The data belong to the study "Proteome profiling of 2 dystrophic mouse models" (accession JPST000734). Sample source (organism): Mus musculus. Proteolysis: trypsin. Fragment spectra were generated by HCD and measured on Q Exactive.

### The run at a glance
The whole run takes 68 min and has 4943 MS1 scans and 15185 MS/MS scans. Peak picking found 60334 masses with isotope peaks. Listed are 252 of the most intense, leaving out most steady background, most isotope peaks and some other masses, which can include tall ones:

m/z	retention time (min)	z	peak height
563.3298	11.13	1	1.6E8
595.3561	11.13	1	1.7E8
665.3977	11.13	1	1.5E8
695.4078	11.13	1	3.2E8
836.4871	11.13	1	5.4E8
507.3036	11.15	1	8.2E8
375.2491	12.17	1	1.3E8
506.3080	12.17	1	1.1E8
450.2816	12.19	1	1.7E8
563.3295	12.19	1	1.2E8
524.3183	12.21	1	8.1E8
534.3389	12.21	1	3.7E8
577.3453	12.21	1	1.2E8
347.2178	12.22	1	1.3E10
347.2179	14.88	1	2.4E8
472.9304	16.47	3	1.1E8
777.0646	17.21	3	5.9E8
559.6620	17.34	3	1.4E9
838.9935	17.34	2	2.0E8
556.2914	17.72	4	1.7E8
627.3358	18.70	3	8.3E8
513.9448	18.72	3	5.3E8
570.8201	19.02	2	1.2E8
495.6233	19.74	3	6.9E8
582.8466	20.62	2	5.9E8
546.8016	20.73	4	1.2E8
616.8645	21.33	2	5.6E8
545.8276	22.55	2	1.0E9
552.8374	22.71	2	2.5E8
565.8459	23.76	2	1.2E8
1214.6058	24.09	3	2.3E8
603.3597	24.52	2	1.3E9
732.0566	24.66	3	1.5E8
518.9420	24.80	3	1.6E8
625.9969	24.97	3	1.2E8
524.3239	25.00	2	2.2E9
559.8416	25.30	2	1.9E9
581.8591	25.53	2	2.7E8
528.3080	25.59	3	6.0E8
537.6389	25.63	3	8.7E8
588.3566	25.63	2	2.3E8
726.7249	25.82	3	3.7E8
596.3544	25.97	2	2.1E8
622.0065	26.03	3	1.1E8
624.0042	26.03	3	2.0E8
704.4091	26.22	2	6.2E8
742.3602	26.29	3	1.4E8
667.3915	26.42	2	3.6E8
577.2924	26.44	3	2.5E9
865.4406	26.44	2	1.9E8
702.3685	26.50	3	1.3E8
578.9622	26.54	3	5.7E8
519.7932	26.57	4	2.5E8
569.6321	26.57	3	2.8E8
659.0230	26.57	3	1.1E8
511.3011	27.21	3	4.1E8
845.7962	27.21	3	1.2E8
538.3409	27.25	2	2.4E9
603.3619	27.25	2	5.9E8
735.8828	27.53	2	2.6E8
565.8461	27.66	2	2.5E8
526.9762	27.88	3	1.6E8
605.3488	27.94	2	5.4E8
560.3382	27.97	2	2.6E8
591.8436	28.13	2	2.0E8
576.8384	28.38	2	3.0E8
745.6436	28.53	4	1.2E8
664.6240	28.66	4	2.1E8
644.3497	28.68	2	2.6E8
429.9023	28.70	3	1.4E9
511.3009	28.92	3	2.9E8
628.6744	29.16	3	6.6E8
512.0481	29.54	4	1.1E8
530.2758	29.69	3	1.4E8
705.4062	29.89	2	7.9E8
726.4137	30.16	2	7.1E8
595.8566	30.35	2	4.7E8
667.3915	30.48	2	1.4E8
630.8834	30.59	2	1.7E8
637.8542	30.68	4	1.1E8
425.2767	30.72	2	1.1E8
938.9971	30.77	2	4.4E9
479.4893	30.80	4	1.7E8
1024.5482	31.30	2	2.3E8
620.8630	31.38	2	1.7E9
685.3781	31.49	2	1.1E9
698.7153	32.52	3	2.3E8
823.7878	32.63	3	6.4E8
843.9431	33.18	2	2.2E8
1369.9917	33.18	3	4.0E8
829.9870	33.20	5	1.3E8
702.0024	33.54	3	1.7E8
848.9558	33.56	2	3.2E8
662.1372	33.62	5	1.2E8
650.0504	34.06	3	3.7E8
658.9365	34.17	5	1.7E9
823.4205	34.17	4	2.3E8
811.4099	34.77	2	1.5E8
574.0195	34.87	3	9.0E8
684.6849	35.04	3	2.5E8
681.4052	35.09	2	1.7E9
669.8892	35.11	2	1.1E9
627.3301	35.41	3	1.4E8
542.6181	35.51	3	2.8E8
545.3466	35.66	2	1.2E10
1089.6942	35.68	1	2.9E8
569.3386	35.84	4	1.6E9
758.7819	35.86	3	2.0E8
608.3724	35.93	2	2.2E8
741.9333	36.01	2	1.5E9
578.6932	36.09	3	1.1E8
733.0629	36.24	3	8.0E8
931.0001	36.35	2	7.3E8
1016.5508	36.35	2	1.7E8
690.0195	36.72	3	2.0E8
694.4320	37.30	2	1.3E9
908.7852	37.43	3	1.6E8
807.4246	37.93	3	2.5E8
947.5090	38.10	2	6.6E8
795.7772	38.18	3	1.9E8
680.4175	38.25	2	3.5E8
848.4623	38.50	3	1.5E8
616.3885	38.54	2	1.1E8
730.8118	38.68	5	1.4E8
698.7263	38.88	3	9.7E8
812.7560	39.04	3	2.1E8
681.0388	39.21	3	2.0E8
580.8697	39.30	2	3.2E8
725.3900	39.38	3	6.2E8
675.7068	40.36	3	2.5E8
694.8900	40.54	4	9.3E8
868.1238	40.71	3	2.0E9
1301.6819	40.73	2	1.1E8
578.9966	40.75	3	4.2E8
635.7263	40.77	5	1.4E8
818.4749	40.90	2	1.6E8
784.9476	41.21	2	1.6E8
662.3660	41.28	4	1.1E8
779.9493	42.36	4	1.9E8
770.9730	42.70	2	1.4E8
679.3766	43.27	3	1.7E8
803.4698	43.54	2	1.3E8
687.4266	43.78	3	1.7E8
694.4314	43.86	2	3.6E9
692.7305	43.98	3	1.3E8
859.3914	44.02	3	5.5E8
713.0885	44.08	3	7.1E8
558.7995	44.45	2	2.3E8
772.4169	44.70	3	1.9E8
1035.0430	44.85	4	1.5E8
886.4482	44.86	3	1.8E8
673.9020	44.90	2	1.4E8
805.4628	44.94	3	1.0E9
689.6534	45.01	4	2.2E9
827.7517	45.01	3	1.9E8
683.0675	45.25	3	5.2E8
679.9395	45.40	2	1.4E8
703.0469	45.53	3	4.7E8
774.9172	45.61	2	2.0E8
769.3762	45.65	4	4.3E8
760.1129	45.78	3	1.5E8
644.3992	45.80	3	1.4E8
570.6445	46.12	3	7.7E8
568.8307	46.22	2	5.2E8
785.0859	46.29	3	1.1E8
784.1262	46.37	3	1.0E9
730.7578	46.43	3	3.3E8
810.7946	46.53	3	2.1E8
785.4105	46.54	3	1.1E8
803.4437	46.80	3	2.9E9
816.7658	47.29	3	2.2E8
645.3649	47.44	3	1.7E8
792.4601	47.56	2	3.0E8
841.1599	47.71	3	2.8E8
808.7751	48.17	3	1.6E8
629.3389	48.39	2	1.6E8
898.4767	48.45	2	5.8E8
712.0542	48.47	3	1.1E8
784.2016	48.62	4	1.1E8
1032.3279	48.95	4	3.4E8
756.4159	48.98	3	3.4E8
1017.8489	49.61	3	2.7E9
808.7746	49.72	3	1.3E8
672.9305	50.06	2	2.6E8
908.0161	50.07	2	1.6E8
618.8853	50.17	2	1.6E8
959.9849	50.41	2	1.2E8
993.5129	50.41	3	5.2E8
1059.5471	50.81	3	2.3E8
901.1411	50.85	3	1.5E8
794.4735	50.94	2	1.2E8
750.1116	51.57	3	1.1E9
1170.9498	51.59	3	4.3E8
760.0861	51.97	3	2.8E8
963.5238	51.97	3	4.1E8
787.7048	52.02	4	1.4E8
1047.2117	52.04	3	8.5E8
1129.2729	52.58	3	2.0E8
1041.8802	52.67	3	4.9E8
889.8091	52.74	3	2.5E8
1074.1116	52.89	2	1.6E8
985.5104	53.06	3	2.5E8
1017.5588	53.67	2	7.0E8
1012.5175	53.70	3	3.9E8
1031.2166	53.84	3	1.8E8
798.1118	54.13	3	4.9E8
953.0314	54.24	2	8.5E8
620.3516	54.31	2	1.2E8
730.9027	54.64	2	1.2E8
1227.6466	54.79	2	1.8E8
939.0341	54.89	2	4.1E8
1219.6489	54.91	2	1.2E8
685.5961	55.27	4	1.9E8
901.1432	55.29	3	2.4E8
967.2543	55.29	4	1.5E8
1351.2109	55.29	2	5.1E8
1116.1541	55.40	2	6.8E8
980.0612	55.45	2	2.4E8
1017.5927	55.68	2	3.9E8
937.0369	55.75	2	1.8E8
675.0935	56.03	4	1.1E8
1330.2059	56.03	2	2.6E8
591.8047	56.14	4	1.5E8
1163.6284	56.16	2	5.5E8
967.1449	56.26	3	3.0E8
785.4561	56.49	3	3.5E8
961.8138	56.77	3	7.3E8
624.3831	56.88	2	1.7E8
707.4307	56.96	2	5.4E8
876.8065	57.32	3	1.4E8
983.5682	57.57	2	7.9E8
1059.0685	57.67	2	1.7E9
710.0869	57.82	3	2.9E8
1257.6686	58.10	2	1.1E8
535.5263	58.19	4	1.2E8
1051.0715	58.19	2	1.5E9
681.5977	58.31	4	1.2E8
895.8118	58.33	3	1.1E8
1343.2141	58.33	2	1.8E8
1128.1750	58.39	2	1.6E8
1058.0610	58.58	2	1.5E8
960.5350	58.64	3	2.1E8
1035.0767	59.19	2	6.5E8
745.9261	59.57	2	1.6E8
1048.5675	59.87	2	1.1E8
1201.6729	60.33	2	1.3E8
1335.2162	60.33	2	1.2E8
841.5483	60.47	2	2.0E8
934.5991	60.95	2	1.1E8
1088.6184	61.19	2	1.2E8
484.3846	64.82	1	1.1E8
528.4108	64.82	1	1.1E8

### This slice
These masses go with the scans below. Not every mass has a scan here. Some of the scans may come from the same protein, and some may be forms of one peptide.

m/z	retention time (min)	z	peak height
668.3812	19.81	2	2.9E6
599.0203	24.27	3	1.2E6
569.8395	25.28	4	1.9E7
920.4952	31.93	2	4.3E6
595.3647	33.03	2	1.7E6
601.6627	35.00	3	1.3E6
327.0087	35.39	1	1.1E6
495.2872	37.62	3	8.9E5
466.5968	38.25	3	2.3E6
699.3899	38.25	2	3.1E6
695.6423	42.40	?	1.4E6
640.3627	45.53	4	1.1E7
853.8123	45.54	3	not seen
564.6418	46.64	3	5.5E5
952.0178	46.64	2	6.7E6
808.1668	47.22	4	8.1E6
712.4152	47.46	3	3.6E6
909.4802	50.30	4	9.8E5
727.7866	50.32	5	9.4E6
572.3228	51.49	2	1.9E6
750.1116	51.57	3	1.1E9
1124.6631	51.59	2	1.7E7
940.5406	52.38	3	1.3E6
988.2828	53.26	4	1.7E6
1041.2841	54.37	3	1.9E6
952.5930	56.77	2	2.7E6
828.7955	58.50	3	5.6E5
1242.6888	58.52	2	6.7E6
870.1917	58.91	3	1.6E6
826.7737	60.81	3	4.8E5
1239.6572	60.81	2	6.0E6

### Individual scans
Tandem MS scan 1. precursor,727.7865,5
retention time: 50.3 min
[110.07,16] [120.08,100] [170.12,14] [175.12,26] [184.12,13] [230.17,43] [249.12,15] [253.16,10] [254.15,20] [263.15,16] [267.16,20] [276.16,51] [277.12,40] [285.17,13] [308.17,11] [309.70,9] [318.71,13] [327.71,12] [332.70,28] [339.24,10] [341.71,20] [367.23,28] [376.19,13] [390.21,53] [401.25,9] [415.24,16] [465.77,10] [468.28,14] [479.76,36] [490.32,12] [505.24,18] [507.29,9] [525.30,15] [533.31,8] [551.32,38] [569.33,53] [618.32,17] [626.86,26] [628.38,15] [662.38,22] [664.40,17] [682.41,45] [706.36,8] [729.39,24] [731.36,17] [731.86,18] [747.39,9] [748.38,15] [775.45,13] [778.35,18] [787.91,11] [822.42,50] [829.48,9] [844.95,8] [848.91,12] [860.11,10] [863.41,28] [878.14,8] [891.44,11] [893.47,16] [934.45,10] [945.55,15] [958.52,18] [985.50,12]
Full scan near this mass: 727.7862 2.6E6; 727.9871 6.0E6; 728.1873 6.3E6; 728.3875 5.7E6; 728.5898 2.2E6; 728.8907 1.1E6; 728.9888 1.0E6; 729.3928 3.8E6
Annotation: 175.12 y1 +R; 390.21 y3 +NT; 505.24 y4 +D; 618.32 y5 +L; 778.35 y6 +C[Carbamidomethyl]; 891.44 y7 +L; 822.42 y18 3+; 860.11 y19 3+ +L; 367.23 b1 +[TMT6plex]-H; 184.12 b1 2+; 468.28 b2 +T; 569.33 b3 +T; 285.17 b3 2+; 682.41 b4 +I; 341.71 b4 2+; 829.48 b5 +F; 415.24 b5 2+; 958.52 b6 +E; 479.76 b6 2+; 551.32 b3-H2O; 276.16 b3-H2O 2+; 664.40 b4-H2O; 332.70 b4-H2O 2+; 339.24 a1; 249.12 internal FE-CO; 277.12 internal FE; 376.19 internal FEV; 110.07 imm. H; 120.08 imm. F; 230.17 cleaved tag
ID: [TMT6plex]-HTTIFEVLPEK[TMT6plex]ADRDQYELLC[Carbamidomethyl]LDNTR, probability 99%
Protein: Serotransferrin (Tf, Q921I1)

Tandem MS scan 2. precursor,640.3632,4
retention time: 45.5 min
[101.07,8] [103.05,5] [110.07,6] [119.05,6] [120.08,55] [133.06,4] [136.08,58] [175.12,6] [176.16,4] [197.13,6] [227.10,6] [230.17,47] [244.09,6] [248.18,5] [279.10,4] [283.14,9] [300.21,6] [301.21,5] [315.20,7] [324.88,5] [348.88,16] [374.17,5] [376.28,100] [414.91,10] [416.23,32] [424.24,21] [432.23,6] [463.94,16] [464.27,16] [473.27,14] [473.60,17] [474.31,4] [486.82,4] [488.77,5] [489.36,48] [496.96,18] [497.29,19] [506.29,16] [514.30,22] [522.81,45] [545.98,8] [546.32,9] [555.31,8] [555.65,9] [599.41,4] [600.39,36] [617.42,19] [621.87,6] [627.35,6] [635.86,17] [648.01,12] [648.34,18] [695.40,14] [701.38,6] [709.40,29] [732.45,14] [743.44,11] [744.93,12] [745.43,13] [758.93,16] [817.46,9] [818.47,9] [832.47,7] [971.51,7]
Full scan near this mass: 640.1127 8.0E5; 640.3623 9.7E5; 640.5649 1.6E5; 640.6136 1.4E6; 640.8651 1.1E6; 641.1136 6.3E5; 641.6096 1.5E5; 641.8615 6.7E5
Annotation: 376.28 y1 +K[TMT6plex]; 489.36 y2 +L; 617.42 y3 +Q; 732.45 y4 +D; 301.21 b1 +[TMT6plex]-A; 416.23 b2 +D; 522.81 b5 2+ +K[TMT6plex]RD; 348.88 b5 3+; 635.86 b7 2+ +PE; 424.24 b7 3+; 709.40 b8 2+ +F; 473.27 b8 3+; 758.93 b9 2+ +V; 506.29 b9 3+; 832.47 b10 2+ +F; 555.31 b10 3+; 971.51 b12 2+ +YD; 648.01 b12 3+; 599.41 y3-H2O; 600.39 y3-NH3; 514.30 b5-NH3 2+; 627.35 b7-NH3 2+; 227.10 internal PE; 244.09 internal DQ; 279.10 internal YD; 374.17 internal PEF; 101.07 imm. Q; 120.08 imm. F; 136.08 imm. Y; 230.17 cleaved tag; 473.60 b8 3+ isotope; 555.65 b10 3+ isotope; 648.34 b12 3+ isotope
ID: [TMT6plex]-ADK[TMT6plex]RDPEFVFYDQLK[TMT6plex], probability 99%
Protein: BOS complex subunit NCLN (Ncln, Q8VCM8)

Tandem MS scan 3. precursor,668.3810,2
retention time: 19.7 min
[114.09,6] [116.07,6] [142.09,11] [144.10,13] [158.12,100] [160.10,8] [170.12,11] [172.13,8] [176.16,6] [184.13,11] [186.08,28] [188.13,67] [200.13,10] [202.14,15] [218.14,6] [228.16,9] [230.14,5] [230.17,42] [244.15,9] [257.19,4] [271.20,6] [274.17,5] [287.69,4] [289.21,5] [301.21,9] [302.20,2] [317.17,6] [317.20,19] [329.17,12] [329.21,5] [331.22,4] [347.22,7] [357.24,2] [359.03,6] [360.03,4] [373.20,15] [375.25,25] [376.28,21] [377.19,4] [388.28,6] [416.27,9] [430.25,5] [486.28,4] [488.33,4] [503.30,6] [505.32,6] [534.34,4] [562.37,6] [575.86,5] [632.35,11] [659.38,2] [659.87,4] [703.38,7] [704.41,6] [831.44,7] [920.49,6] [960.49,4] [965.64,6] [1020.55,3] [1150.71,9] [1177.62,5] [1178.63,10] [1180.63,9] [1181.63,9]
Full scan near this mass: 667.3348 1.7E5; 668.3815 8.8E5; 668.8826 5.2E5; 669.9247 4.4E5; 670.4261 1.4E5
Annotation: 376.28 y1 +K[TMT6plex]; 505.32 y2 +E; 704.41 y4 +AQ; 920.49 y6 +SE; 317.20 b1 +[TMT6plex]-S; 416.27 b2 +V; 503.30 b3 +S; 632.35 b4 +E; 703.38 b5 +A; 831.44 b6 +Q; 960.49 b7 +E; 289.21 a1; 388.28 a2; 659.38 p-H2O 2+; 659.87 p-NH3 2+; 230.17 cleaved tag
ID: [TMT6plex]-SVSEAQEK[TMT6plex], probability 99%
Protein: TBC1 domain family member 15 (Tbc1d15, Q9CXF4)

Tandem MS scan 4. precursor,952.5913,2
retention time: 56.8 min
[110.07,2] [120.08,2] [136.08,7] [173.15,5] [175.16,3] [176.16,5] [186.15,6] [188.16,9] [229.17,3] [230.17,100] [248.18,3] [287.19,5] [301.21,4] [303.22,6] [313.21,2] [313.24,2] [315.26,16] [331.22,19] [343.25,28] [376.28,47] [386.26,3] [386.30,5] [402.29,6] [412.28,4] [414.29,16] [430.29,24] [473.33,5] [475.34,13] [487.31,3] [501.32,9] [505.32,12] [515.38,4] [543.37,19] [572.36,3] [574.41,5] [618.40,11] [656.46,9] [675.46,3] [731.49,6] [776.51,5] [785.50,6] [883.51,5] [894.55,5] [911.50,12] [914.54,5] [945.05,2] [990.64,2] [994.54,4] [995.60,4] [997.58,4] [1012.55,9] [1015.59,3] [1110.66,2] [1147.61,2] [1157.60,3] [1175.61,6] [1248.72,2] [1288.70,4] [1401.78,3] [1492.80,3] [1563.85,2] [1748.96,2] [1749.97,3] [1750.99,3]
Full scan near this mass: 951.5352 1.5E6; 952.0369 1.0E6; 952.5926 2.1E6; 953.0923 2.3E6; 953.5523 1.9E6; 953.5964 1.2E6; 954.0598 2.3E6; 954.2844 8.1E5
Annotation: 376.28 y1 +K[TMT6plex]; 475.34 y2 +V; 574.41 y3 +V; 675.46 y4 +T; 776.51 y5 +T; 990.64 y7 +TI; 1248.72 y9 +EE; 331.22 b1 +[TMT6plex]-T; 430.29 b2 +V; 543.37 b3 +I; 656.46 b4 +I; 785.50 b5 +E; 914.54 b6 +E; 1015.59 b7 +T; 487.31 y7-NH3 2+; 412.28 b2-H2O; 997.58 b7-H2O; 1110.66 b8-H2O; 303.22 a1; 402.29 a2; 515.38 a3; 230.17 cleaved tag
ID: [TMT6plex]-TVIIEETITTVVK[TMT6plex], probability 99%
Protein: non-specific serine/threonine protein kinase (Obscn, E9QQ96)

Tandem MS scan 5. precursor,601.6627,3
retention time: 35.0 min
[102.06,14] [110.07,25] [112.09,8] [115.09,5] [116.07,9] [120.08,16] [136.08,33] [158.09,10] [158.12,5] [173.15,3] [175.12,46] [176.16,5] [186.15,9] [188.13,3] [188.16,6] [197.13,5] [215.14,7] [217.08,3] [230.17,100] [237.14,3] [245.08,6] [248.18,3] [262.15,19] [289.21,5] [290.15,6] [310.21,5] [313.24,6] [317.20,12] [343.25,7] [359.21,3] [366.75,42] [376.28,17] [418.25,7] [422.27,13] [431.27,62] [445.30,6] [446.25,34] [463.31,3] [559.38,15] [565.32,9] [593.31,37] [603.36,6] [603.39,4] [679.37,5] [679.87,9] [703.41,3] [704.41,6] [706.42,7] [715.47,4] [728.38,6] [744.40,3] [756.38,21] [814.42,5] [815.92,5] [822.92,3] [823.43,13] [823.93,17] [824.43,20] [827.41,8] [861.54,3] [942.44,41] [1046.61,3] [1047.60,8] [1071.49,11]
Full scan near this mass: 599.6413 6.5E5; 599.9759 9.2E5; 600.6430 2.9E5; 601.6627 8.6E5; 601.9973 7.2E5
Annotation: 175.12 y1 +R; 310.21 y3 2+ +SK[TMT6plex]; 366.75 y4 2+ +I; 861.54 y5 +E; 431.27 y5 2+; 1047.60 y7 +AD; 679.37 y9 2+ +FY; 317.20 b1 +[TMT6plex]-S; 446.25 b2 +E; 593.31 b3 +F; 756.38 b4 +Y; 827.41 b5 +A; 942.44 b6 +D; 1071.49 b7 +E; 158.09 y1-NH3; 715.47 y4-NH3; 422.27 y5-H2O 2+; 289.21 a1; 418.25 a2; 565.32 a3; 728.38 a4; 217.08 internal DE-CO; 245.08 internal DE; 445.30 internal SK[TMT6plex]; 102.06 imm. E; 112.09 imm. R-NH3; 120.08 imm. F; 136.08 imm. Y; 230.17 cleaved tag
ID: [TMT6plex]-SEFYADEISK[TMT6plex]R, probability 98%
Protein: Acyl-coenzyme A thioesterase 2, mitochondrial (Acot2, Q9QYR9) (or a close relative)

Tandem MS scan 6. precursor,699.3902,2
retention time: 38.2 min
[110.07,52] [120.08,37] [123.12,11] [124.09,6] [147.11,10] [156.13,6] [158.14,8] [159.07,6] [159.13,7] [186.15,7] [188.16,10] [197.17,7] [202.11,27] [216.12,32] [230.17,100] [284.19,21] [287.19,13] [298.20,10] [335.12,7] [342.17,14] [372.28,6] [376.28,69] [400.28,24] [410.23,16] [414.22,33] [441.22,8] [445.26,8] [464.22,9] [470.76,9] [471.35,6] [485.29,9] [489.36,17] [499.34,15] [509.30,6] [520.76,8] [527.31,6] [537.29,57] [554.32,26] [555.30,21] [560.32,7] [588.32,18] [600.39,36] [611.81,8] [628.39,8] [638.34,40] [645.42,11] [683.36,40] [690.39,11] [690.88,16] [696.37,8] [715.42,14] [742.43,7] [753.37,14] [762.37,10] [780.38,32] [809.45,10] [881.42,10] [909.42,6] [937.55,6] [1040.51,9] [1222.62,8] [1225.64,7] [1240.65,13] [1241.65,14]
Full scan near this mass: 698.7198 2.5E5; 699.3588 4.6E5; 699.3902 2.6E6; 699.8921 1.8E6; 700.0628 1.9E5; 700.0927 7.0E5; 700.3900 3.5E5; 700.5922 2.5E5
Annotation: 376.28 y1 +K[TMT6plex]; 489.36 y2 +L; 287.19 b1 +[TMT6plex]-G; 400.28 b2 +L; 499.34 b3 +V; 628.39 b4 +E; 742.43 b5 +N; 909.42 b6 +E[Cation:Ca]; 638.34 y3-H2O; 753.37 y4-NH3; 881.42 y5-H2O; 441.22 y5-H2O 2+; 372.28 a2; 471.35 a3; 600.39 a4; 690.39 p-H2O 2+; 230.17 cleaved tag; 690.88 p-H2O 2+ isotope
ID: [TMT6plex]-GLVENELK[TMT6plex] with a calcium ion in place of two protons (+37.947 Da); the site is not settled, probability 90%
Protein: LIM and cysteine-rich domains protein 1 (Lmcd1, Q8VEE1)

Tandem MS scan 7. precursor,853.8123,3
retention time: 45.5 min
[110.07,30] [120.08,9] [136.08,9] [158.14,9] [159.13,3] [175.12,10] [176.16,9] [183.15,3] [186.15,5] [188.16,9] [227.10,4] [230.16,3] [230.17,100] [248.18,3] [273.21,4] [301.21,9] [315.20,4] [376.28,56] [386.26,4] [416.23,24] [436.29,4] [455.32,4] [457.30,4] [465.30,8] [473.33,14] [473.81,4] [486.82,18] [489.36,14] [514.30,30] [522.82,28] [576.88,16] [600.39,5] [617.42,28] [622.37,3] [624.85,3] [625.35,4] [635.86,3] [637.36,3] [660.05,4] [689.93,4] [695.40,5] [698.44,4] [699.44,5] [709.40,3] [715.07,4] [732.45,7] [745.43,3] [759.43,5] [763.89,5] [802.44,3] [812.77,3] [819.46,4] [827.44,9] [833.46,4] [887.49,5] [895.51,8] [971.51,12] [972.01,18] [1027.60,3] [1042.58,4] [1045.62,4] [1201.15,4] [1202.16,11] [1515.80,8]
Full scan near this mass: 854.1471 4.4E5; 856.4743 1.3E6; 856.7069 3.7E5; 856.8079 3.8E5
Annotation: 376.28 y1 +K[TMT6plex]; 489.36 y2 +L; 617.42 y3 +Q; 732.45 y4 +D; 895.51 y5 +Y; 1042.58 y6 +F; 715.07 y13 3+; 301.21 b1 +[TMT6plex]-A; 416.23 b2 +D; 465.30 b4 2+ +K[TMT6plex]R; 522.82 b5 2+ +D; 635.86 b7 2+ +PE; 709.40 b8 2+ +F; 971.51 b12 2+; 600.39 y3-NH3; 1027.60 b5-NH3; 514.30 b5-NH3 2+; 273.21 a1; 227.10 internal PE; 120.08 imm. F; 136.08 imm. Y; 230.17 cleaved tag; 972.01 b12 2+ isotope
ID: [TMT6plex]-ADK[TMT6plex]RDPEFVFYDQLK[TMT6plex] isolated at M+1, probability 99%
Protein: BOS complex subunit NCLN (Ncln, Q8VCM8)

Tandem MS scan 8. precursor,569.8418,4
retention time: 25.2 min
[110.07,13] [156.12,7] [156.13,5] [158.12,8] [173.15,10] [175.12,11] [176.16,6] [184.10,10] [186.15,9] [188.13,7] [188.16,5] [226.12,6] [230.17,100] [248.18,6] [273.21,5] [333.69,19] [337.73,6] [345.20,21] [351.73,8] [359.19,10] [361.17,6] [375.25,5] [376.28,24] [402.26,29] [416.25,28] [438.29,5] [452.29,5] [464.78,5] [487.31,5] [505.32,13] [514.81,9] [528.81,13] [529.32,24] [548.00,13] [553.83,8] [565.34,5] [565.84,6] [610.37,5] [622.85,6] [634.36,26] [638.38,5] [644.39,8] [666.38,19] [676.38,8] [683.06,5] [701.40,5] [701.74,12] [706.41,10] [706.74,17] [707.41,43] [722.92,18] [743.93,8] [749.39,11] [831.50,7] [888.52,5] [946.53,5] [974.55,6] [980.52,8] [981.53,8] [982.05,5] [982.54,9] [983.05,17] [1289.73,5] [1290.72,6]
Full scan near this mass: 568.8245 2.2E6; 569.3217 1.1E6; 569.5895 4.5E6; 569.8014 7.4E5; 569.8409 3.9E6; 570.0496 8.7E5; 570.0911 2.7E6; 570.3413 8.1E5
Annotation: 376.28 y1 +K[TMT6plex]; 505.32 y2 +E; 634.36 y3 +E; 749.39 y4 +N[Deamidated]; 553.83 y5 2+ +K[TMT6plex]; 610.37 y6 2+ +L; 722.92 y8 2+ +PQ; 644.39 y10 3+ +K[TMT6plex]E; 345.20 b1 +[TMT6plex]-D; 351.73 b2 2+ +K[TMT6plex]; 831.50 b3 +E; 416.25 b3 2+; 464.78 b4 2+ +P; 528.81 b5 2+ +Q; 548.00 b8 3+ +LK[TMT6plex]N[Deamidated]; 487.31 y2-H2O; 565.34 p-NH3 4+; 230.17 cleaved tag
ID: [TMT6plex]-DK[TMT6plex]EPQLK[TMT6plex]N[Deamidated]EEK[TMT6plex] isolated at M+1, probability 90%
Protein: Triadin (Trdn, E9Q9K5)

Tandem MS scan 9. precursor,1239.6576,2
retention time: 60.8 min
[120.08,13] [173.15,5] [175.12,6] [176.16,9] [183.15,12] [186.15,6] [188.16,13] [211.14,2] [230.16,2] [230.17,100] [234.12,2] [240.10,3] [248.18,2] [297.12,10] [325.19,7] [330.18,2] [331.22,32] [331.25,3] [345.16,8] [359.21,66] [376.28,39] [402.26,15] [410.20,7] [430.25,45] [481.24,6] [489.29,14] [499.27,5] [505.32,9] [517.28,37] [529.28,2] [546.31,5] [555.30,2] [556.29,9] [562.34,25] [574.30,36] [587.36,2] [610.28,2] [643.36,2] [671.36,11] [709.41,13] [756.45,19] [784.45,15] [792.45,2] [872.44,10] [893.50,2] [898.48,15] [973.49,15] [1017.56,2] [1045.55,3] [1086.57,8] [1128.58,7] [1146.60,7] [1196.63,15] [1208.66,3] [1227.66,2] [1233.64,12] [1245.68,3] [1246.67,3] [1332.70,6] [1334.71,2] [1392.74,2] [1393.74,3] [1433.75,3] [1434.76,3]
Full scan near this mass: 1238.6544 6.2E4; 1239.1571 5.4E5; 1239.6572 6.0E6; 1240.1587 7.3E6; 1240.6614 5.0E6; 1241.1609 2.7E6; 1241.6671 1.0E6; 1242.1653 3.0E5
Annotation: 376.28 y1 +K[TMT6plex]; 505.32 y2 +E; 562.34 y3 +G; 709.41 y4 +F; 872.44 y5 +M[Dioxidation]; 973.49 y6 +T; 1086.57 y7 +L; 1233.64 y8 +F; 1332.70 y9 +V; 1433.75 y10 +T; 359.21 b1 +[TMT6plex]-E; 430.25 b2 +A; 517.28 b3 +S; 574.30 b4 +G; 671.36 b5 +P; 784.45 b6 +I; 898.48 b7 +N; 1045.55 b8 +F; 1146.60 b9 +T; 1245.68 b10 +V; 1392.74 b11 +F; 499.27 b3-H2O; 556.29 b4-H2O; 1128.58 b9-H2O; 1227.66 b10-H2O; 331.22 a1; 402.26 a2; 489.29 a3; 546.31 a4; 643.36 a5; 756.45 a6; 1017.56 a8; 183.15 internal PI-CO; 211.14 internal PI; 325.19 internal PIN; 120.08 imm. F; 230.17 cleaved tag; 1246.67 b10 isotope; 1393.74 b11 isotope; 1434.76 y10 isotope
ID: [TMT6plex]-EASGPINFTVFLTM[Dioxidation]FGEK[TMT6plex], probability 90%
Protein: Myosin regulatory light chain 11 (Myl11, P97457)

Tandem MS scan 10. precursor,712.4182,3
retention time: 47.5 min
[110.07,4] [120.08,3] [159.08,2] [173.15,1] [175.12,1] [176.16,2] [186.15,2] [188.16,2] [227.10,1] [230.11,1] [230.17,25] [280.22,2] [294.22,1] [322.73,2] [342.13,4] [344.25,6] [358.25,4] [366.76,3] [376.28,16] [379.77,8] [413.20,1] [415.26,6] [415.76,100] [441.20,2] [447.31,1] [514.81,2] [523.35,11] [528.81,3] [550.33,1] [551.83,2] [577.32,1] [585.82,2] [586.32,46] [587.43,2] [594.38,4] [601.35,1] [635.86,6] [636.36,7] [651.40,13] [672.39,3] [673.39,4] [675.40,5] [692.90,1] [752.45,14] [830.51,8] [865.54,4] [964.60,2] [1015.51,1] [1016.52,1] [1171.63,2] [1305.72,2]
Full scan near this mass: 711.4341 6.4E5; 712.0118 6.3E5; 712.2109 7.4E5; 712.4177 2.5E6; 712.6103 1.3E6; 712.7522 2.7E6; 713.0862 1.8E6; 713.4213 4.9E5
Annotation: 376.28 y1 +K[TMT6plex]; 523.35 y2 +F; 594.38 y3 +A; 651.40 y4 +G; 752.45 y5 +T; 865.54 y6 +I; 964.60 y7 +V; 1305.72 y10 +PED; 587.43 b1 +[TMT6plex]-K[TMT6plex]; 294.22 b1 2+; 322.73 b2 2+ +G; 358.25 b3 2+ +A; 830.51 b4 +D; 415.76 b4 2+; 528.81 b6 2+ +PE; 1171.63 b7 +D; 586.32 b7 2+; 635.86 b8 2+ +V; 577.32 b7-H2O 2+; 159.08 internal TG; 227.10 internal PE; 230.11 internal TGA; 342.13 internal DPE; 441.20 internal PEDV; 120.08 imm. F; 230.17 cleaved tag; 636.36 b8 2+ isotope
ID: [TMT6plex]-K[TMT6plex]GADPEDVITGAFK[TMT6plex], probability 99%
Protein: Myosin regulatory light chain 11 (Myl11, P97457)

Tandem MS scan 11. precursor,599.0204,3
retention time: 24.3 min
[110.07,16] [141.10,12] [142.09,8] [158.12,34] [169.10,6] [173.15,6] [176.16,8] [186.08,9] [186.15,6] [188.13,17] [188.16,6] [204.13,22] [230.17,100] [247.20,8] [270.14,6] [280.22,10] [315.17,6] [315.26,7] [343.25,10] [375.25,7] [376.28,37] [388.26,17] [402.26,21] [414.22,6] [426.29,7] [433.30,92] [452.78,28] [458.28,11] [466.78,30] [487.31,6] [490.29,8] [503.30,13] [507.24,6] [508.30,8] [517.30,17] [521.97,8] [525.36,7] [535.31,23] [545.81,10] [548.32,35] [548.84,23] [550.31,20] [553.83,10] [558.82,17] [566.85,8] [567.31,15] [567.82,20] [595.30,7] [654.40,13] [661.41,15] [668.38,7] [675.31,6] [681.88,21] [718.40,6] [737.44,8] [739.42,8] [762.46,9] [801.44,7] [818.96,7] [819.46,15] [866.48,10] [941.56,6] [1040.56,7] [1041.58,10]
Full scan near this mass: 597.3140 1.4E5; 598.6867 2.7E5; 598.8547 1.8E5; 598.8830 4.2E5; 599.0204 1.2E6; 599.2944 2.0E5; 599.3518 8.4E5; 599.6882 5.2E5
Annotation: 376.28 y1 +K[TMT6plex]; 433.30 y2 +G; 548.32 y3 +D; 661.41 y4 +I; 762.46 y5 +T; 402.26 b3 2+ +[TMT6plex]-K[TMT6plex]SE; 466.78 b4 2+ +E; 517.30 b5 2+ +T; 567.82 b6 2+ +T; 681.88 b8 2+ +ID; 508.30 b5-H2O 2+; 558.82 b6-H2O 2+; 230.17 cleaved tag
ID: [TMT6plex]-K[TMT6plex]SEETTIDGK[TMT6plex], probability 99%
Protein: Triadin (Trdn, E9Q9K5)

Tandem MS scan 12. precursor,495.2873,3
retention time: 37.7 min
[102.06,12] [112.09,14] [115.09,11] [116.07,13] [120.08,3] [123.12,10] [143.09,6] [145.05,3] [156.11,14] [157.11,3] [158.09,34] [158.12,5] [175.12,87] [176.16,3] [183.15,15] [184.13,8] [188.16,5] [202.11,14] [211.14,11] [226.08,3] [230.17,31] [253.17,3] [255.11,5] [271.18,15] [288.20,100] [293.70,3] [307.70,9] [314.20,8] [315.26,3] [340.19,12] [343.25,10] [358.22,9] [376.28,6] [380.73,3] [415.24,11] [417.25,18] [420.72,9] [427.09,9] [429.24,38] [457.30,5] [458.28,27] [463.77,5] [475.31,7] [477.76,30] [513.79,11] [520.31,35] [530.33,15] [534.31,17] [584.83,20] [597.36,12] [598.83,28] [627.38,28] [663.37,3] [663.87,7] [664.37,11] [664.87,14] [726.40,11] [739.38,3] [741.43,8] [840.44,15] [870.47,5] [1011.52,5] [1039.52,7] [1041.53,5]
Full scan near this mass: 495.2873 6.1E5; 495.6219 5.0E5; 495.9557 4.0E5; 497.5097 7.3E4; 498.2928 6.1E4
Annotation: 175.12 y1 +R; 288.20 y2 +L; 417.25 y3 +E; 530.33 y4 +L; 627.38 y5 +P; 314.20 y5 2+; 741.43 y6 +N; 870.47 y7 +E; 513.79 y8 2+ +R; 343.25 b1 +[TMT6plex]-L; 458.28 b2 +D; 307.70 b3 2+ +R; 429.24 b5 2+ +EN; 477.76 b6 2+ +P; 534.31 b7 2+ +L; 598.83 b8 2+ +E; 157.11 y1-H2O; 158.09 y1-NH3; 271.18 y2-NH3; 597.36 b3-NH3; 726.40 b4-NH3; 840.44 b5-NH3; 420.72 b5-NH3 2+; 315.26 a1; 183.15 internal PL-CO; 211.14 internal PL; 340.19 internal PLE; 102.06 imm. E; 112.09 imm. R-NH3; 230.17 cleaved tag
ID: [TMT6plex]-LDRENPLELR, probability 99%
Protein: ArhGAP9 (Arhgap9, Q1HDU4)

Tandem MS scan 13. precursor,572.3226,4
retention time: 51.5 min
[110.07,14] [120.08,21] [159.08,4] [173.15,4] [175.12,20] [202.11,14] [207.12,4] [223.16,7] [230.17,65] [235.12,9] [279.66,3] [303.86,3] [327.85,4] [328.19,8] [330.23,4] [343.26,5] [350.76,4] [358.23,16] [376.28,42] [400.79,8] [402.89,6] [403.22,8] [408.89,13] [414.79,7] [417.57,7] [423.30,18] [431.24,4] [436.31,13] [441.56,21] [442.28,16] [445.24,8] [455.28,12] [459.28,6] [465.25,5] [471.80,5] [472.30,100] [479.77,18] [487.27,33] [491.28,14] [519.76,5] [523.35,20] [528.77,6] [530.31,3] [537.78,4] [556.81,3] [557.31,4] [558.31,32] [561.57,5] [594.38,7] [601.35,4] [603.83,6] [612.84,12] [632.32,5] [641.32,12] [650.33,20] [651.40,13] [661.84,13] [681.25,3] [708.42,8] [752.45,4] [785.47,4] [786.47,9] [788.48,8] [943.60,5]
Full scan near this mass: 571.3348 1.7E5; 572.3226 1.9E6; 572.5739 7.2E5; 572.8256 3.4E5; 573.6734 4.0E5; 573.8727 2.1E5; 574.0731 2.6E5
Relative to scan 10, the neutral mass is about 151.03 Da heavier. Recurring here: scan 10's y1, y2, y3, y4 and y5. Moved by the same mass, divided by the ion's charge: that scan's b7 2+ to 661.84 (b8 2+ here).
Annotation: 376.28 y1 +K[TMT6plex]; 523.35 y2 +F; 594.38 y3 +A; 651.40 y4 +G; 752.45 y5 +T; 343.26 b1 +[TMT6plex]-L; 350.76 b2 2+ +K[TMT6plex]; 414.79 b4 2+ +GA; 943.60 b5 +D; 472.30 b5 2+; 661.84 b8 2+ +PE[Cation:Ca]D; 328.19 internal DVI; 601.35 internal K[TMT6plex]GAD; 120.08 imm. F; 230.17 cleaved tag
ID: [TMT6plex]-LK[TMT6plex]GADPEDVITGAFK[TMT6plex] with a calcium ion in place of two protons (+37.947 Da) (unlocalised), probability 90%
Protein: Myosin regulatory light chain 11 (Myl11, P97457)

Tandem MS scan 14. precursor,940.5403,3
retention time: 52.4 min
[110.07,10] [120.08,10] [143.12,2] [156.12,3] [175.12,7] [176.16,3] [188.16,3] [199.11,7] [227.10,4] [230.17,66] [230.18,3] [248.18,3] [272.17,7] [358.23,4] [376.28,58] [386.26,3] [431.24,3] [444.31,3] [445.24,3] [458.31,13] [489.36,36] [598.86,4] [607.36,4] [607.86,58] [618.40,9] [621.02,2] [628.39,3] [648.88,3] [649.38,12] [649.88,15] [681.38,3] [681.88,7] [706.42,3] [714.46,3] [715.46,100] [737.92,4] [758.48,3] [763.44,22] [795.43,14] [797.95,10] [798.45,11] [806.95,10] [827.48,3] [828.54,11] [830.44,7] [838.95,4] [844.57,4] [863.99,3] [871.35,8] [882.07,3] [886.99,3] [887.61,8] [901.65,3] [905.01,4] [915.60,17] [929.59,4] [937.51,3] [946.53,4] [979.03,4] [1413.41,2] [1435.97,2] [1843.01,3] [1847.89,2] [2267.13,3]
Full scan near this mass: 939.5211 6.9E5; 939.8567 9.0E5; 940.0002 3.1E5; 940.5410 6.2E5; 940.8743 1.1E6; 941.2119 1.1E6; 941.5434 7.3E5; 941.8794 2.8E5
Annotation: 376.28 y1 +K[TMT6plex]; 489.36 y2 +L; 618.40 y3 +E; 715.46 y4 +P; 358.23 y4 2+; 828.54 y5 +I; 929.59 y6 +T; 844.57 b4; 915.60 b5 +A; 458.31 b5 2+; 607.86 b8 2+ +PSD; 681.38 b9 2+ +M[Oxidation]; 737.92 b10 2+ +L; 795.43 b11 2+ +D; 838.95 b12 2+ +S; 607.36 y9-NH3 2+; 598.86 b8-H2O 2+; 830.44 b12-NH3 2+; 886.99 b13-NH3 2+; 937.51 b14-NH3 2+; 887.61 a5; 199.11 internal PE-CO; 227.10 internal PE; 230.17 cleaved tag
ID: [TMT6plex]-LK[TMT6plex]GSAPSDM[Oxidation]LDSLTTIPELK[TMT6plex], probability 99%
Protein: Fermitin family homolog 3 (Fermt3, Q8K1B8)

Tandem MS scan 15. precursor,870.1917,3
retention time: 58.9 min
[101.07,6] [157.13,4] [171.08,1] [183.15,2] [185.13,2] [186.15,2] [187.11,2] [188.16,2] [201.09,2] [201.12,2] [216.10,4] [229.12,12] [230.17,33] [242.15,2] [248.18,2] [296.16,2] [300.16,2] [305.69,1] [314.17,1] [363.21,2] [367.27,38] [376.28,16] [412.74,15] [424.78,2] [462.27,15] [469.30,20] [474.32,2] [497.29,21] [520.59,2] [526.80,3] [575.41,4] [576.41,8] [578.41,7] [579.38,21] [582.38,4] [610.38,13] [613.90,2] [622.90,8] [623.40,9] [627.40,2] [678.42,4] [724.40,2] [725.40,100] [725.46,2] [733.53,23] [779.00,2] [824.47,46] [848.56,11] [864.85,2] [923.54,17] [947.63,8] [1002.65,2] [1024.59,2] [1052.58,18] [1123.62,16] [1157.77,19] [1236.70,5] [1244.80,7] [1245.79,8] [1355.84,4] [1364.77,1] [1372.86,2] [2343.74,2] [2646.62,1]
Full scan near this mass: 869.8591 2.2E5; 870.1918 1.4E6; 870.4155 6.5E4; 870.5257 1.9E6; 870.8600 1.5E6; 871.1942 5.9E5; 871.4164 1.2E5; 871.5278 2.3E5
Annotation: 376.28 y1 +K[TMT6plex]; 733.53 y2 +K[TMT6plex]; 367.27 y2 2+; 848.56 y3 +D; 424.78 y3 2+; 947.63 y4 +V; 474.32 y4 2+; 1157.77 y6 +PL; 579.38 y6 2+; 1244.80 y7 +S; 622.90 y7 2+; 1372.86 y8 +Q; 779.00 y10 2+ +AL; 497.29 b3 +[TMT6plex]-D[Dehydrated]GL; 610.38 b4 +L; 725.40 b5 +D; 824.47 b6 +V; 923.54 b7 +V; 1052.58 b8 +E; 1123.62 b9 +A; 1236.70 b10 +L; 1364.77 b11 +Q; 613.90 y7-H2O 2+; 1355.84 y8-NH3; 678.42 y8-NH3 2+; 469.30 a3; 582.38 a4; 1024.59 a8; 157.13 internal AL-CO; 185.13 internal AL; 201.09 internal EA; 201.12 internal LD-CO; 216.10 internal QS; 229.12 internal LD; 242.15 internal LQ; 300.16 internal VEA; 314.17 internal DVV; 101.07 imm. Q; 230.17 cleaved tag; 623.40 y7 2+ isotope; 1245.79 y7 isotope
ID: [TMT6plex]-D[Dehydrated]GLLDVVEALQSPLVDK[TMT6plex]K[TMT6plex], probability 85%
Protein: Acyl-coenzyme A thioesterase 2, mitochondrial (Acot2, Q9QYR9)

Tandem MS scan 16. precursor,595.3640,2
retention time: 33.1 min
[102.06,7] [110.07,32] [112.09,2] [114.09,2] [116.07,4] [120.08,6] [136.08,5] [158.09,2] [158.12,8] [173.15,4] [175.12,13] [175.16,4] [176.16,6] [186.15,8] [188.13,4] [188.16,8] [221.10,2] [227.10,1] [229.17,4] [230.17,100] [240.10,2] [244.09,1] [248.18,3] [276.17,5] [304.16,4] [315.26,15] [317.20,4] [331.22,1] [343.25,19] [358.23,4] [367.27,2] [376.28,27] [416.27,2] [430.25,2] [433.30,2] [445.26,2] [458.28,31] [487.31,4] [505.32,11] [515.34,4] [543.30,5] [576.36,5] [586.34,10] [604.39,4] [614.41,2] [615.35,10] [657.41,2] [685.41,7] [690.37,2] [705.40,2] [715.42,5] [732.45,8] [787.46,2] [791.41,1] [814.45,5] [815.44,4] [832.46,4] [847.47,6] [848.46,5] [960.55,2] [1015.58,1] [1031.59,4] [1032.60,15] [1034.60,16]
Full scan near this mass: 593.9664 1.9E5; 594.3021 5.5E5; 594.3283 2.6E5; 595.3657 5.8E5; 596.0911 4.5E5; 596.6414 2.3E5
Annotation: -
ID: no confident match

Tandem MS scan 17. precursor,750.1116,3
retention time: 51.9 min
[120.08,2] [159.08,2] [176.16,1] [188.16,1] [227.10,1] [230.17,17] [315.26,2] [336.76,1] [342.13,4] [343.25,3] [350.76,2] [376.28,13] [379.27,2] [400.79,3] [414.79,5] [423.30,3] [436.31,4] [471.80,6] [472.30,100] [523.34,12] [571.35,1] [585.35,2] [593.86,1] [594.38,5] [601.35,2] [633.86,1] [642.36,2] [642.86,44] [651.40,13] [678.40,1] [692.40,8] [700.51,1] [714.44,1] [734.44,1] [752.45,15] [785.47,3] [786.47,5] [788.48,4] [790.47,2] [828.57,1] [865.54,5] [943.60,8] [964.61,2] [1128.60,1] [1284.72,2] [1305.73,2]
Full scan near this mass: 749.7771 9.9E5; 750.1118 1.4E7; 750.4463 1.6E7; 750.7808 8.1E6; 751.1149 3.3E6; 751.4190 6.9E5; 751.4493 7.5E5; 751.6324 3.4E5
Against scan 13, the neutral mass is about 37.95 Da lighter. The peaks in common include that scan's b4 2+, b5, b5 2+, y1, y2, y3, y4 and y5. Shifted by that mass, divided by the ion's charge: scan 13's b8 2+ to 642.86.
Annotation: 376.28 y1 +K[TMT6plex]; 523.34 y2 +F; 594.38 y3 +A; 651.40 y4 +G; 752.45 y5 +T; 865.54 y6 +I; 964.61 y7 +V; 1305.73 y10 +PED; 343.25 b1 +[TMT6plex]-L; 700.51 b2 +K[TMT6plex]; 350.76 b2 2+; 379.27 b3 2+ +G; 828.57 b4 +A; 414.79 b4 2+; 943.60 b5 +D; 472.30 b5 2+; 585.35 b7 2+ +PE; 1284.72 b8 +D; 642.86 b8 2+; 692.40 b9 2+ +V; 734.44 y5-H2O; 633.86 b8-H2O 2+; 315.26 a1; 159.08 internal TG; 227.10 internal PE; 342.13 internal DPE; 601.35 internal K[TMT6plex]GAD; 120.08 imm. F; 230.17 cleaved tag
ID: [TMT6plex]-LK[TMT6plex]GADPEDVITGAFK[TMT6plex], probability 99%
Protein: Myosin regulatory light chain 11 (Myl11, P97457)

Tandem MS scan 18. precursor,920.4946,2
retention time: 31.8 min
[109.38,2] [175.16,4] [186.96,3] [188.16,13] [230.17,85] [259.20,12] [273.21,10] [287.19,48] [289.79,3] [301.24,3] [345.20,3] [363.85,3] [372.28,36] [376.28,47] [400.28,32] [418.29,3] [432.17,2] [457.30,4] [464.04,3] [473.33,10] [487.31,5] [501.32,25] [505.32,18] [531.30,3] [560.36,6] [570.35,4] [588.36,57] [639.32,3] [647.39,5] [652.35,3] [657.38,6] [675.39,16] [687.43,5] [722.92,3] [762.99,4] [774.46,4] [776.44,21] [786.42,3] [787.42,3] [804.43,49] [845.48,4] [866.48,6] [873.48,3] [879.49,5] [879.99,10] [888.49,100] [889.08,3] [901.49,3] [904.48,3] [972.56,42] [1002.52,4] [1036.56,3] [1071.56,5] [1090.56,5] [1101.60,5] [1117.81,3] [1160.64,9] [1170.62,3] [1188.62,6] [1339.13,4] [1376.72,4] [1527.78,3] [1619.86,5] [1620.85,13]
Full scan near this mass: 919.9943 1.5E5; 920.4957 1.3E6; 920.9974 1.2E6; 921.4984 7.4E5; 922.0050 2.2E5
Annotation: 376.28 y1 +K[TMT6plex]; 505.32 y2 +E; 652.35 y3 +M[Oxidation]; 1036.56 y7; 287.19 b1 +[TMT6plex]-G; 400.28 b2 +L; 501.32 b3 +T; 588.36 b4 +S; 675.39 b5 +S; 804.43 b6 +E; 901.49 b7 +P; 1002.52 b8 +T; 1188.62 b10 +SV; 487.31 y2-H2O; 687.43 y4-CH4SO; 774.46 y5-CH4SO; 972.56 y7-CH4SO; 1101.60 y8-CH4SO; 1376.72 y11-CH4SO; 570.35 b4-H2O; 657.38 b5-H2O; 786.42 b6-H2O; 1071.56 b9-H2O; 1170.62 b10-H2O; 259.20 a1; 372.28 a2; 473.33 a3; 560.36 a4; 647.39 a5; 776.44 a6; 1160.64 a10; 888.49 p-CH4SO 2+; 230.17 cleaved tag
ID: [TMT6plex]-GLTSSEPTSVM[Oxidation]EK[TMT6plex], probability 99%
Protein: Collagen alpha-1(XII) chain (Col12a1, Q60847)

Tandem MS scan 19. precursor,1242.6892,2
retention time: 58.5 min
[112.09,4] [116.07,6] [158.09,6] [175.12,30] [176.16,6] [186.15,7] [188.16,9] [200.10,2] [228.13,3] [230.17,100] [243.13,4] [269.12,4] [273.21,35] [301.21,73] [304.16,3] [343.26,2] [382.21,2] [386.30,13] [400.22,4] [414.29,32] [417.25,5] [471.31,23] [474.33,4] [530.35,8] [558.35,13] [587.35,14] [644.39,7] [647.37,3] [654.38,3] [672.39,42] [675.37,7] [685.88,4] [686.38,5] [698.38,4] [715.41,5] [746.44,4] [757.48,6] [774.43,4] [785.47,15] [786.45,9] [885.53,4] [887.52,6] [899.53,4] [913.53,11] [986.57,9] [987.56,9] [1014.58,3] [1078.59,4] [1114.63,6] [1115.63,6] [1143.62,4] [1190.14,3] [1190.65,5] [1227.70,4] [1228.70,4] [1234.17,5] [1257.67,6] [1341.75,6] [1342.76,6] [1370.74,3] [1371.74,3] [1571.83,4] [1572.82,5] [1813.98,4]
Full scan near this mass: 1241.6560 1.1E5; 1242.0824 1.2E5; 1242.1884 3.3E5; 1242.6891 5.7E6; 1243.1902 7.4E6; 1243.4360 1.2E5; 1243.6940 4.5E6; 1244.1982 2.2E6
Annotation: 175.12 y1 +R; 304.16 y2 +E; 417.25 y3 +L; 587.35 y5 +GL; 715.41 y6 +Q; 786.45 y7 +A; 899.53 y8 +L; 986.57 y9 +S; 1114.63 y10 +Q; 1227.70 y11 +L; 1341.75 y12 +N; 301.21 b1 +[TMT6plex]-A; 414.29 b2 +L; 471.31 b3 +G; 558.35 b4 +S; 672.39 b5 +N; 785.47 b6 +L; 913.53 b7 +Q; 1014.58 b8 +T; 1143.62 b9 +E; 1257.67 b10 +N; 1370.74 b11 +L; 158.09 y1-NH3; 400.22 y3-NH3; 698.38 y6-NH3; 654.38 b5-H2O; 273.21 a1; 386.30 a2; 530.35 a4; 644.39 a5; 757.48 a6; 885.53 a7; 1115.63 a9; 1342.76 a11; 1234.17 p-NH3 2+; 200.10 internal AQ; 228.13 internal NL; 243.13 internal LE; 112.09 imm. R-NH3; 230.17 cleaved tag; 1228.70 y11 isotope; 1371.74 b11 isotope
ID: [TMT6plex]-ALGSNLQTENLQSLAQGLLER, probability 99%
Protein: Connector enhancer of kinase suppressor of Ras 1 (Cnksr1, A2A9K7)

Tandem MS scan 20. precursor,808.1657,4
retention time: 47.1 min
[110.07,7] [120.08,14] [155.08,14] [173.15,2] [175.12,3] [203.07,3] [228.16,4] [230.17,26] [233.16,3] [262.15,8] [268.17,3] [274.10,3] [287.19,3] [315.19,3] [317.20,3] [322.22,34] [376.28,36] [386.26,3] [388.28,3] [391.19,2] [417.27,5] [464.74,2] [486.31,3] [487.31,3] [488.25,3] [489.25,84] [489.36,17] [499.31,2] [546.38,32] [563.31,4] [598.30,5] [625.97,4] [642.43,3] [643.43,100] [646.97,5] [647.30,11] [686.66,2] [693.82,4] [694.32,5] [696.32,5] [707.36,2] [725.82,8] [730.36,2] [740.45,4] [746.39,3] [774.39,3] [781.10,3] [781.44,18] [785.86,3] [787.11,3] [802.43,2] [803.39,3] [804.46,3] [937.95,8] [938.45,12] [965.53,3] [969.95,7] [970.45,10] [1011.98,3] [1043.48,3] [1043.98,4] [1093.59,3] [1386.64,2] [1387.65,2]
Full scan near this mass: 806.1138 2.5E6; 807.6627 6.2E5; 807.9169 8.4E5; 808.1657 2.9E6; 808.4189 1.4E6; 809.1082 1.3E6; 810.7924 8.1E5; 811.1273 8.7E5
Annotation: 376.28 y1 +K[TMT6plex]; 489.36 y2 +L; 546.38 y3 +G; 643.43 y4 +P; 322.22 y4 2+; 287.19 b1 +[TMT6plex]-G; 489.25 b3 +SD; 774.39 b6 +PST; 598.30 b9 2+ +HQR; 969.95 b16 2+; 646.97 b16 3+; 1043.48 b17 2+ +F; 730.36 b12-NH3 2+; 746.39 a6; 155.08 internal PG; 203.07 internal SD; 268.17 internal IPG; 274.10 internal SDA; 707.36 internal PSTHQR; 110.07 imm. H; 120.08 imm. F; 230.17 cleaved tag; 647.30 b16 3+ isotope; 970.45 b16 2+ isotope; 1043.98 b17 2+ isotope
ID: [TMT6plex]-GSDPSTHQRPPSEM[Oxidation]ADFLSDAIPGLK[TMT6plex] isolated at M+2, probability 85%
Protein: TBC1 domain family member 15 (Tbc1d15, Q9CXF4)

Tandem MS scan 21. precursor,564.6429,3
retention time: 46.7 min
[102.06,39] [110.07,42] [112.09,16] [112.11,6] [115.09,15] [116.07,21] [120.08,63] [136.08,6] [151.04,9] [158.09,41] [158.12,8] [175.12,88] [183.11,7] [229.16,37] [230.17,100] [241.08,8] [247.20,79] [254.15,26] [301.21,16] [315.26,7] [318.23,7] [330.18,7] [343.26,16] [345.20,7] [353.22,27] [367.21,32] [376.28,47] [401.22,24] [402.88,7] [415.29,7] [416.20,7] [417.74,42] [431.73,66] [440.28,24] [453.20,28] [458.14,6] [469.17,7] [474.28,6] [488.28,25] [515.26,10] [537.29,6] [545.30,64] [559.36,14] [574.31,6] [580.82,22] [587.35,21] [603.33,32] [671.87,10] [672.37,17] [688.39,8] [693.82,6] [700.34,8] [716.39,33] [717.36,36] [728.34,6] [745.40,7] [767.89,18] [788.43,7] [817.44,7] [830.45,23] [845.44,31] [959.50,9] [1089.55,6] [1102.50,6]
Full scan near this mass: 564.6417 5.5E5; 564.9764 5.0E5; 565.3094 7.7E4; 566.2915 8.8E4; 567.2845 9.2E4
Annotation: 175.12 y1 +R; 603.33 y5; 830.45 y7 +LN; 959.50 y8 +E; 301.21 b1 +[TMT6plex]-A; 229.16 b2 2+ +R; 367.21 b4 2+ +FE; 431.73 b5 2+ +E; 488.28 b6 2+ +L; 545.30 b7 2+ +N; 580.82 b8 2+ +A; 158.09 y1-NH3; 515.26 y4-NH3; 700.34 y6-NH3; 440.28 b2-NH3; 587.35 b3-NH3; 716.39 b4-NH3; 845.44 b5-NH3; 102.06 imm. E; 112.09 imm. R-NH3; 120.08 imm. F; 230.17 cleaved tag
ID: [TMT6plex]-ARFEELNAD[Dehydrated]LFR, probability 85%
Protein: Heat shock cognate 71 kDa protein (Hspa8, P63017) (or a close relative)

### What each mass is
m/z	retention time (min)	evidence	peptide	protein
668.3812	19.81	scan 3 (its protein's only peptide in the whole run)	[TMT6plex]-SVSEAQEK[TMT6plex]	Tbc1d15 (rests on one peptide)
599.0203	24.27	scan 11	[TMT6plex]-K[TMT6plex]SEETTIDGK[TMT6plex]	Trdn
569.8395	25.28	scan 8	[TMT6plex]-DK[TMT6plex]EPQLK[TMT6plex]N[Deamidated]EEK[TMT6plex] isolated at M+1	Trdn
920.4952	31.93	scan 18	[TMT6plex]-GLTSSEPTSVM[Oxidation]EK[TMT6plex]	Col12a1
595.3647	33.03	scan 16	unassigned	-
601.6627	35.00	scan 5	[TMT6plex]-SEFYADEISK[TMT6plex]R	Acot2 (or a close relative)
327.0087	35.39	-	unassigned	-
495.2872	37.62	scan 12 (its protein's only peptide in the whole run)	[TMT6plex]-LDRENPLELR	Arhgap9 (rests on one peptide)
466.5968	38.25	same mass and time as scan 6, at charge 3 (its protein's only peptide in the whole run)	[TMT6plex]-GLVENELK[TMT6plex], carrying a calcium ion in place of two protons (+37.947 Da) at an undetermined site	Lmcd1 (rests on one peptide)
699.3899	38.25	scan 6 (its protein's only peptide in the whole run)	[TMT6plex]-GLVENELK[TMT6plex], carrying a calcium ion in place of two protons (+37.947 Da) at an undetermined site	Lmcd1 (rests on one peptide)
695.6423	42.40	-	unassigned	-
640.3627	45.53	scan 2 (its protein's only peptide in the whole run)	[TMT6plex]-ADK[TMT6plex]RDPEFVFYDQLK[TMT6plex]	Ncln (rests on one peptide)
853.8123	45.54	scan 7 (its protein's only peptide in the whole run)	[TMT6plex]-ADK[TMT6plex]RDPEFVFYDQLK[TMT6plex] isolated at M+1	Ncln (rests on one peptide)
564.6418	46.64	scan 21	[TMT6plex]-ARFEELNAD[Dehydrated]LFR	Hspa8 (or a close relative)
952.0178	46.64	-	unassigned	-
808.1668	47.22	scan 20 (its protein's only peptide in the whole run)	[TMT6plex]-GSDPSTHQRPPSEM[Oxidation]ADFLSDAIPGLK[TMT6plex] isolated at M+2	Tbc1d15 (rests on one peptide)
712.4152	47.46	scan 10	[TMT6plex]-K[TMT6plex]GADPEDVITGAFK[TMT6plex]	Myl11
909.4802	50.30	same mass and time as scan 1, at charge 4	[TMT6plex]-HTTIFEVLPEK[TMT6plex]ADRDQYELLC[Carbamidomethyl]LDNTR	Tf
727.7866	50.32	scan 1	[TMT6plex]-HTTIFEVLPEK[TMT6plex]ADRDQYELLC[Carbamidomethyl]LDNTR	Tf
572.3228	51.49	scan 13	[TMT6plex]-LK[TMT6plex]GADPEDVITGAFK[TMT6plex] and a calcium ion in place of two protons (+37.947 Da), position not fixed by the fragments	Myl11
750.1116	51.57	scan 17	[TMT6plex]-LK[TMT6plex]GADPEDVITGAFK[TMT6plex]	Myl11
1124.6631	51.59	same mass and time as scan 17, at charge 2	[TMT6plex]-LK[TMT6plex]GADPEDVITGAFK[TMT6plex]	Myl11
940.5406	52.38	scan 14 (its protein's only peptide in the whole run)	[TMT6plex]-LK[TMT6plex]GSAPSDM[Oxidation]LDSLTTIPELK[TMT6plex]	Fermt3 (rests on one peptide)
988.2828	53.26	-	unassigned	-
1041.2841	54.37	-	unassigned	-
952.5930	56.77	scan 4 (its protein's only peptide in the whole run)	[TMT6plex]-TVIIEETITTVVK[TMT6plex]	Obscn (rests on one peptide)
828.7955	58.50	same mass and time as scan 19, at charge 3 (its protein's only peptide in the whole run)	[TMT6plex]-ALGSNLQTENLQSLAQGLLER	Cnksr1 (rests on one peptide)
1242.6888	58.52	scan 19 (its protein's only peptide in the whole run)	[TMT6plex]-ALGSNLQTENLQSLAQGLLER	Cnksr1 (rests on one peptide)
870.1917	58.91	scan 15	[TMT6plex]-D[Dehydrated]GLLDVVEALQSPLVDK[TMT6plex]K[TMT6plex]	Acot2
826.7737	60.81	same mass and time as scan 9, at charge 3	[TMT6plex]-EASGPINFTVFLTM[Dioxidation]FGEK[TMT6plex]	Myl11
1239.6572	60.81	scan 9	[TMT6plex]-EASGPINFTVFLTM[Dioxidation]FGEK[TMT6plex]	Myl11

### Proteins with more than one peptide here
- Scans 3 and 20: 2 peptides of TBC1 domain family member 15 (Tbc1d15, Q9CXF4). These scans cover residues 246-271 and 375-382 of its 671 residues.
- Scans 5 and 15: 2 peptides of Acyl-coenzyme A thioesterase 2, mitochondrial (Acot2, Q9QYR9). These scans cover residues 328-345 and 370-380 of its 453 residues. 1 of the peptides could also come from a close relative.
- Scans 8 and 11: 2 peptides of Triadin (Trdn, E9Q9K5). These scans cover residues 334-343 and 482-492 of its 693 residues.
- Scans 9, 10, 13 and 17: 3 peptides of Myosin regulatory light chain 11 (Myl11, P97457). These scans cover residues 73-105 of its 169 residues.